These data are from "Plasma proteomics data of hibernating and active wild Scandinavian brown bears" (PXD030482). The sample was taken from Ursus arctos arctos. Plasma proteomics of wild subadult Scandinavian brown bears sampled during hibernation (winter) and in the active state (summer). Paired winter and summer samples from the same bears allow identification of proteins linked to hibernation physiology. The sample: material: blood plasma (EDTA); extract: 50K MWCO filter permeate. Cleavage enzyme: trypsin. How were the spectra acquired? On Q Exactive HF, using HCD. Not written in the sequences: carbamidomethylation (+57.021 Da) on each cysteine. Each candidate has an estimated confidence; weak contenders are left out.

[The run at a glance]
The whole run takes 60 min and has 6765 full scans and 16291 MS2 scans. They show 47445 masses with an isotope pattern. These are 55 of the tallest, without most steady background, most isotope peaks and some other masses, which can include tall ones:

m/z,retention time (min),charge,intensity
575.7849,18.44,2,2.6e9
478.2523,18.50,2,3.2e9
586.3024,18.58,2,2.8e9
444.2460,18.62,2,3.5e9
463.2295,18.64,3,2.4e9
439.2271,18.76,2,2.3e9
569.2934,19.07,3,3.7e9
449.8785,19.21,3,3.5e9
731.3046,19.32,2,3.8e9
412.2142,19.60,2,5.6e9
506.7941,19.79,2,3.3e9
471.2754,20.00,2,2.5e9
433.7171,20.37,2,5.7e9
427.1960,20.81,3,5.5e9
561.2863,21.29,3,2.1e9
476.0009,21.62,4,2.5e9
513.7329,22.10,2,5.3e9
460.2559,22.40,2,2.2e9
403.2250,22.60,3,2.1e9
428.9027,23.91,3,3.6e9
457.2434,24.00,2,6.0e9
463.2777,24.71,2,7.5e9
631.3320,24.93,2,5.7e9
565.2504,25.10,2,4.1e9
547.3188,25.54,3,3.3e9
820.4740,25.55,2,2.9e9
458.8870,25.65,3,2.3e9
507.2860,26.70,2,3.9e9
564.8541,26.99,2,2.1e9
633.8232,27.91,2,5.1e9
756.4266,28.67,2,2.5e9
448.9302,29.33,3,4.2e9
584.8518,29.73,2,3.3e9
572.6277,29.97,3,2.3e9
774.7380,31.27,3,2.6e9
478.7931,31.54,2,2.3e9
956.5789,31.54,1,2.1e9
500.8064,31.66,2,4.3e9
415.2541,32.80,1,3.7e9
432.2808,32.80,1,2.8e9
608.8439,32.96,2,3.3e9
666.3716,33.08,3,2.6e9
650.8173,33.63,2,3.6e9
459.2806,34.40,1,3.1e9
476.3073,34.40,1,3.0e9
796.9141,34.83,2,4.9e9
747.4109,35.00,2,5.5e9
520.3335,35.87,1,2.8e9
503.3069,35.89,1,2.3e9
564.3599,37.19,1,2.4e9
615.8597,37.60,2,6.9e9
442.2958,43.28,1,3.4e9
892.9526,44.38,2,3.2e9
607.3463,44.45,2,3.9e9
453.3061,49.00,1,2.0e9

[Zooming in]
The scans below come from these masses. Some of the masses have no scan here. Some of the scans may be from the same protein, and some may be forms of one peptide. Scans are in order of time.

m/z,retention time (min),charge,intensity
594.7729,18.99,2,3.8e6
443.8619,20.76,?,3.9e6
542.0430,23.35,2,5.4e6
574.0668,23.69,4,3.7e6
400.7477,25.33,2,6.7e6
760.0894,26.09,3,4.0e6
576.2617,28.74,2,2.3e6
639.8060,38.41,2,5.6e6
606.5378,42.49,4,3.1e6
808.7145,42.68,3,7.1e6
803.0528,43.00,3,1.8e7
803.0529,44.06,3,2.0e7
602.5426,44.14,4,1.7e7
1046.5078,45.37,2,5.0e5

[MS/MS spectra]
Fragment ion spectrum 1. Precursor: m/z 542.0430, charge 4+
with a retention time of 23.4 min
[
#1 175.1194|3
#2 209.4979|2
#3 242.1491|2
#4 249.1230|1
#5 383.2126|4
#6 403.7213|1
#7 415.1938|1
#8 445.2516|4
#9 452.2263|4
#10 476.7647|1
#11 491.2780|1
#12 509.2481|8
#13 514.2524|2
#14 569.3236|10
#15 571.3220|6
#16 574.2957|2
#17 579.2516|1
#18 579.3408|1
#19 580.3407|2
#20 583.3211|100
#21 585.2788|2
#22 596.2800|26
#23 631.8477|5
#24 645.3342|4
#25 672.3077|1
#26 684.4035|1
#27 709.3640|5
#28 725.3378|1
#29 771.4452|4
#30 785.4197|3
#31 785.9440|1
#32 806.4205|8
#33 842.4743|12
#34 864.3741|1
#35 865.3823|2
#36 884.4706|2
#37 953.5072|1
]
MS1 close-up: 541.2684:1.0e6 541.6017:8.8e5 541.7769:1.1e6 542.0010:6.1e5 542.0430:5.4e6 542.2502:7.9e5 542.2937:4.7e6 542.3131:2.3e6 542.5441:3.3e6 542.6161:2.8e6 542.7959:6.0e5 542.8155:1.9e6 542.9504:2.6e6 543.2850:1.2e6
Candidate: REEVPTLRP[+15.9949]APPPISGGGYR
Reliability: favoured
Lower-ranked matches: REEVP[+15.9949]TLRPAPPPISGGGYR (outside chance)
Protein: Fibrinogen beta chain (FGB, A0A8M1FDK5, Ursus maritimus), if the peptide is right
Peak annotations for the leading candidate: y1 at 175.1194, y4 at 452.2263, y5 at 509.2481, y6 at 596.2800, y7 at 709.3640, y8 at 806.4205, b3 at 415.1938, b8++ at 491.2780, b10++ at 583.3211, b11++ at 631.8477, y6-NH3 at 579.2516, b4-NH3++ at 249.1230

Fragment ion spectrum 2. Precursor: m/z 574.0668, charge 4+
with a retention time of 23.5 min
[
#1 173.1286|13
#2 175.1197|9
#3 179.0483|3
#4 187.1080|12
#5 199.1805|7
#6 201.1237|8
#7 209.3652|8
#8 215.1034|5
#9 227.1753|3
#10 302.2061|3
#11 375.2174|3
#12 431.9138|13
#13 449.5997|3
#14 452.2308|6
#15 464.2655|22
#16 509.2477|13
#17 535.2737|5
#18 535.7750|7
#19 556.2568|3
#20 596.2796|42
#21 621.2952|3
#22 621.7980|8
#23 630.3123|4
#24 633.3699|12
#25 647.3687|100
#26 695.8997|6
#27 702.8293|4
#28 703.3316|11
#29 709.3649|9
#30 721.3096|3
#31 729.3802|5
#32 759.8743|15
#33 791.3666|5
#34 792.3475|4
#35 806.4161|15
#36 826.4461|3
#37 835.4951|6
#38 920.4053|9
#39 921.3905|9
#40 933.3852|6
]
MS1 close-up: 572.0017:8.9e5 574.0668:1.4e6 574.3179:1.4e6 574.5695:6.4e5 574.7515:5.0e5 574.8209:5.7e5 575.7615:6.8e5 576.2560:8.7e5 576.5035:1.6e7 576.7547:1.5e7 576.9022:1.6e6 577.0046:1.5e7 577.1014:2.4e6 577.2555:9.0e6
Candidate: KREEVP[+15.9949]TLRPAPPPISGGGYR
Reliability: outside chance
Lower-ranked matches: KREEVPTLRP[+15.9949]APPPISGGGYR (outside chance)
Protein: Fibrinogen beta chain (FGB, A0A8M1FDK5, Ursus maritimus), if the peptide is right
Peak annotations for the leading candidate: y1 at 175.1197, y4 at 452.2308, y5 at 509.2477, y6 at 596.2796, y7 at 709.3649, y8 at 806.4161, y16++ at 826.4461, b11++ at 647.3687, b11+++ at 431.9138, b12++ at 695.8997, b12+++ at 464.2655, internal-IS-CO at 173.1286, internal-P[+15.9949]T-CO at 187.1080, internal-IS at 201.1237, internal-P[+15.9949]T at 215.1034

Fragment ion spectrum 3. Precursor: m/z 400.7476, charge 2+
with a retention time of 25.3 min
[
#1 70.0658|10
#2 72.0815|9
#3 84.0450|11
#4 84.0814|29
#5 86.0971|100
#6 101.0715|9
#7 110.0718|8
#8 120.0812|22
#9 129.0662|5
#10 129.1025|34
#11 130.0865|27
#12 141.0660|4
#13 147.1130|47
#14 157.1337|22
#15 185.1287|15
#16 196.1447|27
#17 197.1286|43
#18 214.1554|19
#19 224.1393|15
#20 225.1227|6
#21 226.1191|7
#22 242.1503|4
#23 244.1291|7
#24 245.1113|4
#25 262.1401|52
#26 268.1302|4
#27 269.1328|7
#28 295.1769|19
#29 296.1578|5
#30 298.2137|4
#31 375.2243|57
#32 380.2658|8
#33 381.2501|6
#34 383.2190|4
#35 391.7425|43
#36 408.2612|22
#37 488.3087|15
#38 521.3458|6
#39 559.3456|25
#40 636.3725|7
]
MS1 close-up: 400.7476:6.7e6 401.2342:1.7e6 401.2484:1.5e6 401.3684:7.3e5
Candidate: QLAILDK
Reliability: secure
Protein: Vitamin K-dependent protein S (PROS1, A0A384D6Q6, Ursus maritimus)
Peak annotations: y1 at 147.1130, y2 at 262.1401, y3 at 375.2243, y4 at 488.3087, y5 at 559.3456, b2 at 242.1503, y1-H2O at 129.1025, y1-NH3 at 130.0865, y2-H2O at 244.1291, y2-NH3 at 245.1113, b2-H2O at 224.1393, b2-NH3 at 225.1227, b3-H2O at 295.1769, b3-NH3 at 296.1578, b4-H2O at 408.2612, b5-H2O at 521.3458, b6-H2O at 636.3725, a1 at 101.0715, a2 at 214.1554, precursor-H2O++ at 391.7425, internal-LA-CO at 157.1337, internal-LA at 185.1287, internal-LAI at 298.2137, Q-NH3 immonium at 84.0450, K-NH3 immonium at 84.0814, L/I immonium at 86.0971

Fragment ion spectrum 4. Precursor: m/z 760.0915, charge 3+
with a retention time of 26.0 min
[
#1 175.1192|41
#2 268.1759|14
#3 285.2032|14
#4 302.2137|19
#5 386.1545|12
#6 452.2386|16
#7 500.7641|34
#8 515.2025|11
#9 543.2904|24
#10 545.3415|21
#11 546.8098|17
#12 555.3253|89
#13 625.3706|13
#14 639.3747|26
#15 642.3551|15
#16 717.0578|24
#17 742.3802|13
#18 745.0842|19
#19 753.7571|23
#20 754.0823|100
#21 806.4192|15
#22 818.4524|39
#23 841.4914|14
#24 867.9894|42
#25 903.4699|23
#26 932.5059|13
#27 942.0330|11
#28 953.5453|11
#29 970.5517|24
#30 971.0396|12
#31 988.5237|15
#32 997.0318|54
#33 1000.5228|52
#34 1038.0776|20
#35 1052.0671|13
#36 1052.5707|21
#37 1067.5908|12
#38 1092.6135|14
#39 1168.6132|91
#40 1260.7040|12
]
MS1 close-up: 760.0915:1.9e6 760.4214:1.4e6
Candidate: KREEVPTLRPAPPPISGGGYR via the M+1 peak
Reliability: secure
Protein: Fibrinogen beta chain (FGB, A0A8M1FDK5, Ursus maritimus)
Peak annotations: y1 at 175.1192, y8 at 806.4192, y9 at 903.4699, y9++ at 452.2386, y10 at 1000.5228, y10++ at 500.7641, y12 at 1168.6132, y16++ at 818.4524, y17++ at 867.9894, y18++ at 932.5059, y19++ at 997.0318, y20+++ at 717.0578, b2 at 285.2032, b4 at 543.2904, b5 at 642.3551, b8 at 953.5453, b9++ at 555.3253, b11++ at 639.3747, b15++ at 841.4914, b18++ at 942.0330, b19++ at 970.5517, b20++ at 1052.0671, y19-NH3++ at 988.5237, b2-NH3 at 268.1759, b9-NH3 at 1092.6135, b9-NH3++ at 546.8098, b11-NH3 at 1260.7040, precursor-H2O+++ at 753.7571, precursor-NH3+++ at 754.0823, b20++ M+1 at 1052.5707

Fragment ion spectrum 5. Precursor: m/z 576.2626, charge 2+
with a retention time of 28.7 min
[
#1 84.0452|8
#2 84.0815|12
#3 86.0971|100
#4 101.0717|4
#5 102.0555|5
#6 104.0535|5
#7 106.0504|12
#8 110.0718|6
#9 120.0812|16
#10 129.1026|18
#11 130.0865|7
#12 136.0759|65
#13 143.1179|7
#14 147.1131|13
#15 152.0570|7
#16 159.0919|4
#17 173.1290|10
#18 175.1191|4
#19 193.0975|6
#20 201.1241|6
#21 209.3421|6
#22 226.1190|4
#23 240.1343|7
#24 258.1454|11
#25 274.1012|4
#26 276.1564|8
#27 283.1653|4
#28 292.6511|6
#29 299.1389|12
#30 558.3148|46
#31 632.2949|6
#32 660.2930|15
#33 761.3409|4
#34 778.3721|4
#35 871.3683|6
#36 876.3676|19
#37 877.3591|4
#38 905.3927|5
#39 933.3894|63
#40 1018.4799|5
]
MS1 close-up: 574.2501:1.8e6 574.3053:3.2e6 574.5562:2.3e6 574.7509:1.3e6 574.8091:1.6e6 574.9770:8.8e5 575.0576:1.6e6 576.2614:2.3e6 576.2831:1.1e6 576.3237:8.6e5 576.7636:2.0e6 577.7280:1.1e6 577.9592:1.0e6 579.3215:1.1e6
Candidate: ARDWMTDGIS
Reliability: secure
Protein: Apolipoprotein C-III (APOC3, A0A452S109, Ursus americanus)
Peak annotations: y1 at 106.0504, y3 at 276.1564, b5 at 660.2930, b6 at 761.3409, b7 at 876.3676, b8 at 933.3894, y2-H2O at 201.1241, y3-H2O at 258.1454, a5 at 632.2949, a8 at 905.3927, internal-TDG at 274.1012, L/I immonium at 86.0971, M immonium at 104.0535, W immonium at 159.0919

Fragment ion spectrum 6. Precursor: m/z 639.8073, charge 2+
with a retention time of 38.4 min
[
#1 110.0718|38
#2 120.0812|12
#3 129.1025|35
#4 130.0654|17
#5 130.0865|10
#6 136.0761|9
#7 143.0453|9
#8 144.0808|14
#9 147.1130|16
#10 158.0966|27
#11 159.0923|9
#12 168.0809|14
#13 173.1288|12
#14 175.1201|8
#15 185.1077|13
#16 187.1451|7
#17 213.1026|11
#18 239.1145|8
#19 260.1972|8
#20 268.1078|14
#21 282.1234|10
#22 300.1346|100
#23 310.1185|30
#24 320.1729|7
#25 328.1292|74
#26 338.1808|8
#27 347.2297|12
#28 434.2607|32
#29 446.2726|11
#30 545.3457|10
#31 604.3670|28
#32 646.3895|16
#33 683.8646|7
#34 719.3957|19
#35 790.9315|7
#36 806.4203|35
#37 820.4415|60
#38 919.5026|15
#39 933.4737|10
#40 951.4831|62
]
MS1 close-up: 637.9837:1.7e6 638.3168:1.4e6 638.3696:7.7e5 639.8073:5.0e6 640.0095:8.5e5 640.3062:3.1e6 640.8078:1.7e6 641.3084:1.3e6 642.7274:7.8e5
Candidate: [+26.0157]-DWMTDGISSLK
Reliability: favoured
Protein: Apolipoprotein C-III (APOC3, A0A452S109, Ursus americanus), if the peptide is right
Peak annotations: y1 at 147.1130, y2 at 260.1972, y3 at 347.2297, y4 at 434.2607, y6 at 604.3670, y7 at 719.3957, y8 at 820.4415, y9 at 951.4831, b2 at 328.1292, y1-H2O at 129.1025, y1-NH3 at 130.0865, y9-H2O at 933.4737, b2-H2O at 310.1185, a2 at 300.1346, W immonium at 159.0923

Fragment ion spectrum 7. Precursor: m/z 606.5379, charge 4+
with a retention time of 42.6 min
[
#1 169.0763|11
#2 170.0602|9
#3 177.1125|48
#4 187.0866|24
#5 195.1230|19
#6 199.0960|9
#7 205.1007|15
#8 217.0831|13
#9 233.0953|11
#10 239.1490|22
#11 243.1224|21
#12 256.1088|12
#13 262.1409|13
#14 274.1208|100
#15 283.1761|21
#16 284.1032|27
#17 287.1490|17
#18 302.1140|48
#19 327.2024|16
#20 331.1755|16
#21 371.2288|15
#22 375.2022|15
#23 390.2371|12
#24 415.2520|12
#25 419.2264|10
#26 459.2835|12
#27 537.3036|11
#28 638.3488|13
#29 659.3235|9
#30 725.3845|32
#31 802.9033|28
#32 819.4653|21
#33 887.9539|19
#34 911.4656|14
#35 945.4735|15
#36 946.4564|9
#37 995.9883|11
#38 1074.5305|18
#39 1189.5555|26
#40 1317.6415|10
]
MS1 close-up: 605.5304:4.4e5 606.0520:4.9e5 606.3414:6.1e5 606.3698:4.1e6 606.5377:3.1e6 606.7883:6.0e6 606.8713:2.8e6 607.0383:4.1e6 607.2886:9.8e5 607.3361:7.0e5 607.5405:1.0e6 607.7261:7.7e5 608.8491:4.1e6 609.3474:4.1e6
Candidate: DWMTDGISSLKDYWSTFKDK
Reliability: secure
Protein: Apolipoprotein C-III (APOC3, A0A452S109, Ursus americanus)
Peak annotations: y2 at 262.1409, y3 at 390.2371, y4 at 537.3036, y5 at 638.3488, y6 at 725.3845, y7 at 911.4656, y8 at 1074.5305, y9 at 1189.5555, y10 at 1317.6415, y10++ at 659.3235, y13++ at 802.9033, y15++ at 887.9539, y16++ at 945.4735, y17++ at 995.9883, b2 at 302.1140, b2-H2O at 284.1032, a2 at 274.1208, internal-MT-CO at 205.1007, internal-TD at 217.0831, internal-MT at 233.0953

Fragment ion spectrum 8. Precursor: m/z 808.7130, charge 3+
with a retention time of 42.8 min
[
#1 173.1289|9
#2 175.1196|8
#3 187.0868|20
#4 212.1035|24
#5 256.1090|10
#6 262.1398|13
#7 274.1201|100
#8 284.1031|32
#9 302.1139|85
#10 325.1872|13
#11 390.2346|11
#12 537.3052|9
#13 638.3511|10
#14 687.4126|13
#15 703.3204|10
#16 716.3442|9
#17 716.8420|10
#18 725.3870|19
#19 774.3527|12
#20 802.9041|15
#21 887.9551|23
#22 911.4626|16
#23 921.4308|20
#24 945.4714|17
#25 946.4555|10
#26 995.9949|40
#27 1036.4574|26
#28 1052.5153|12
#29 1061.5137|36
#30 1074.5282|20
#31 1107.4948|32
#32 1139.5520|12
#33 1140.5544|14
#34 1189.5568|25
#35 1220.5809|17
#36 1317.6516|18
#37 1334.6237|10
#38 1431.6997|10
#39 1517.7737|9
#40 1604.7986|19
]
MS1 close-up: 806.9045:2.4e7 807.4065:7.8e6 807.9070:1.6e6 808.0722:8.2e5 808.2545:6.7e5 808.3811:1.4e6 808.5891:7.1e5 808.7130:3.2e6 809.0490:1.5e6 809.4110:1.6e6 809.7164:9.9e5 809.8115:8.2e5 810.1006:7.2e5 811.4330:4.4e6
Candidate: DWMTDGISSLKDYWSTFKDK via the M+1 peak
Reliability: secure
Protein: Apolipoprotein C-III (APOC3, A0A452S109, Ursus americanus)
Peak annotations: y2 at 262.1398, y3 at 390.2346, y4 at 537.3052, y5 at 638.3511, y6 at 725.3870, y7 at 911.4626, y8 at 1074.5282, y9 at 1189.5568, y10 at 1317.6516, y12 at 1517.7737, y13 at 1604.7986, y13++ at 802.9041, y15++ at 887.9551, y16++ at 945.4714, y17++ at 995.9949, y18++ at 1061.5137, b2 at 302.1139, y18-H2O++ at 1052.5153, b2-H2O at 284.1031, a2 at 274.1201

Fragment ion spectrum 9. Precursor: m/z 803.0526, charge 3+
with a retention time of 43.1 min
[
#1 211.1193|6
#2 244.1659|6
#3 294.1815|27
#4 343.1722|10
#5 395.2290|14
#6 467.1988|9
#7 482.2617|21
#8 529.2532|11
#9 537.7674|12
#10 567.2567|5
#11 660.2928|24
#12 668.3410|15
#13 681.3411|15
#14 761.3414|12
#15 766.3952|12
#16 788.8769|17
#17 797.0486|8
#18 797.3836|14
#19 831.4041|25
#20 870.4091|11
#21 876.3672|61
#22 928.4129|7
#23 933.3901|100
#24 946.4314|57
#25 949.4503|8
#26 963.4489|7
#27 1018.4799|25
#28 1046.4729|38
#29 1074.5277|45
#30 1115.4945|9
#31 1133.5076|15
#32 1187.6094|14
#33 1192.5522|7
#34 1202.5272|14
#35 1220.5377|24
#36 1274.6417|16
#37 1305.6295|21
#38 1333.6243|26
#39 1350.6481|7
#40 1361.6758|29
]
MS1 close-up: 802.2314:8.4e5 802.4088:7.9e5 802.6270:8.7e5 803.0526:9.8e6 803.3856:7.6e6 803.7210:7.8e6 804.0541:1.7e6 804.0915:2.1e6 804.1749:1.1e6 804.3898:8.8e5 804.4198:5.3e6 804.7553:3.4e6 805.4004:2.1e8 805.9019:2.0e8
Against scan 5, this peptide measures about 1255.63 Da heavier. The peaks in common include scan 5's b5, b6, b7 and b8. Shifted by that mass: that scan's y1 to 1361.6758 (y11 here).
Candidate: ARDWMTDGISSLKDYWSTFK
Reliability: secure
Protein: Apolipoprotein C-III (APOC3, A0A452S109, Ursus americanus)
Peak annotations: y2 at 294.1815, y3 at 395.2290, y4 at 482.2617, y5 at 668.3410, y6 at 831.4041, y7 at 946.4314, y8 at 1074.5277, y8++ at 537.7674, y9 at 1187.6094, y10 at 1274.6417, y11 at 1361.6758, y11++ at 681.3411, y13++ at 766.3952, b3 at 343.1722, b4 at 529.2532, b5 at 660.2928, b6 at 761.3414, b7 at 876.3672, b8 at 933.3901, b8++ at 467.1988, b9 at 1046.4729, b10 at 1133.5076, b10++ at 567.2567, b11 at 1220.5377, b12 at 1333.6243, b14++ at 788.8769, b15++ at 870.4091, b16++ at 963.4489, y7-H2O at 928.4129, b2-NH3 at 211.1193, b10-H2O at 1115.4945, b11-H2O at 1202.5272, a9 at 1018.4799, a12 at 1305.6295, precursor-H2O+++ at 797.0486, precursor-NH3+++ at 797.3836

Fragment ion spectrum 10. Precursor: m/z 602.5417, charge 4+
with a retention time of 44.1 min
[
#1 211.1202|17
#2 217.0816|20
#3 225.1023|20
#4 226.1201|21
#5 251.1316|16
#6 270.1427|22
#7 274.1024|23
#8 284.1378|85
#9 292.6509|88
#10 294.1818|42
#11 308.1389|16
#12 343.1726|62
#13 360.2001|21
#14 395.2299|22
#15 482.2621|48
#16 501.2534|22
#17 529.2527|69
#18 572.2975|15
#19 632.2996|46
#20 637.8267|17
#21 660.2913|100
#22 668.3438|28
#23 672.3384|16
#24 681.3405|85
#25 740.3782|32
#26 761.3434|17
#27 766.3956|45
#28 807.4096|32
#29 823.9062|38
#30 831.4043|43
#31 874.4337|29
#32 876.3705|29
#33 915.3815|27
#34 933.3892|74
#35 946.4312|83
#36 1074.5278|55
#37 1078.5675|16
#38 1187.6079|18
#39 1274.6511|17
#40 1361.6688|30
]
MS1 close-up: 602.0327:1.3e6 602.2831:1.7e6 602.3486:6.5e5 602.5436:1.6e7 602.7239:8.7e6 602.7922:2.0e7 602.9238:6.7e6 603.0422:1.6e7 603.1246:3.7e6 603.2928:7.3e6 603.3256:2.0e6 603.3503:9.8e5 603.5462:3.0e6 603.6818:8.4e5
The same neutral mass as scan 9, at another charge. Shared peaks include scan 9's y6, y7, y8, y9, y10, y11, y11++ and y13++.
Candidate: ARDWMTDGISSLKDYWSTFK
Reliability: secure
Protein: Apolipoprotein C-III (APOC3, A0A452S109, Ursus americanus)
Peak annotations: y2 at 294.1818, y3 at 395.2299, y4 at 482.2621, y5 at 668.3438, y6 at 831.4043, y7 at 946.4312, y8 at 1074.5278, y9 at 1187.6079, y10 at 1274.6511, y10++ at 637.8267, y11 at 1361.6688, y11++ at 681.3405, y13++ at 766.3956, y14++ at 823.9062, y15++ at 874.4337, b3 at 343.1726, b4 at 529.2527, b5 at 660.2913, b6 at 761.3434, b7 at 876.3705, b8 at 933.3892, y11-H2O++ at 672.3384, b2-NH3 at 211.1202, b8-H2O at 915.3815, a5 at 632.2996, internal-TD at 217.0816, internal-TDG at 274.1024

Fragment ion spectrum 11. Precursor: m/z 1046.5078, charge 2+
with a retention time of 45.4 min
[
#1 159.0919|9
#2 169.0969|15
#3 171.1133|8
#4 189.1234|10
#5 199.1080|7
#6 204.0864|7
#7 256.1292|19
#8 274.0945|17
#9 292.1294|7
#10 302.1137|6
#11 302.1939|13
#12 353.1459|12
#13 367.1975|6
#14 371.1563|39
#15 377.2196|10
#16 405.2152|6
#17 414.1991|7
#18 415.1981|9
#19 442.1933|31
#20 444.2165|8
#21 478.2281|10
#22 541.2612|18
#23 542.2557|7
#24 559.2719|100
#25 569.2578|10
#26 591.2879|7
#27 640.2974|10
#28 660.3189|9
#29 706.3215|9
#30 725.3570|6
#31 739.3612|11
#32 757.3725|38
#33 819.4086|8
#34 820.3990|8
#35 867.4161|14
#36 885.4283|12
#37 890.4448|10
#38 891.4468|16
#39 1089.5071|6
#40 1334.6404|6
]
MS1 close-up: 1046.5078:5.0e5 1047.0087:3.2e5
Candidate: FSGLWDLASEVQPTPASDAV via the M+2 peak
Reliability: secure
Protein: Apolipoprotein C-III (APOC3, A0A452S109, Ursus americanus)
Peak annotations: y2 at 189.1234, y6 at 559.2719, y7 at 660.3189, y8 at 757.3725, y9 at 885.4283, b3 at 292.1294, b4 at 405.2152, b5 at 591.2879, b6 at 706.3215, b7 at 819.4086, b8 at 890.4448, y2-H2O at 171.1133, y5-H2O at 444.2165, y6-H2O at 541.2612, y8-H2O at 739.3612, y9-H2O at 867.4161, a4 at 377.2196, internal-PA at 169.0969, internal-PT at 199.1080, internal-PAS at 256.1292, internal-WD at 302.1137, internal-PTPA at 367.1975, internal-PASD at 371.1563, internal-LWD at 415.1981, internal-PASDA at 442.1933, internal-PTPASD at 569.2578, W immonium at 159.0919, b8 M+1 at 891.4468

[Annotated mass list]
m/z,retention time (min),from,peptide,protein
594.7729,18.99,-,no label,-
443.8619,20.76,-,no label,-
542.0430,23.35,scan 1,REEVPTLRP[+15.9949]APPPISGGGYR (uncertain),"FGB, if the peptide is right"
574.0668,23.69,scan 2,KREEVP[+15.9949]TLRPAPPPISGGGYR (only a guess),"FGB, if the peptide is right"
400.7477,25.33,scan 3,QLAILDK,PROS1
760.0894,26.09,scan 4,KREEVPTLRPAPPPISGGGYR via the M+1 peak,FGB
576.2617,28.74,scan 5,ARDWMTDGIS,APOC3
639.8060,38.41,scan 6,[+26.0157]-DWMTDGISSLK (uncertain),"APOC3, if the peptide is right"
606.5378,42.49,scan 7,DWMTDGISSLKDYWSTFKDK,APOC3
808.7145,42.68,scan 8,DWMTDGISSLKDYWSTFKDK via the M+1 peak,APOC3
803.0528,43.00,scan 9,ARDWMTDGISSLKDYWSTFK,APOC3
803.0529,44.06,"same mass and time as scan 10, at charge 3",ARDWMTDGISSLKDYWSTFK,APOC3
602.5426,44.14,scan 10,ARDWMTDGISSLKDYWSTFK,APOC3
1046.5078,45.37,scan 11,FSGLWDLASEVQPTPASDAV via the M+2 peak,APOC3

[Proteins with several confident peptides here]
- Scans 5, 7, 8, 9, 10 and 11: 4 peptides of Apolipoprotein C-III (APOC3, A0A452S109, Ursus americanus). These scans cover residues 59-100 of its 100 residues. Scan 6 may belong here too.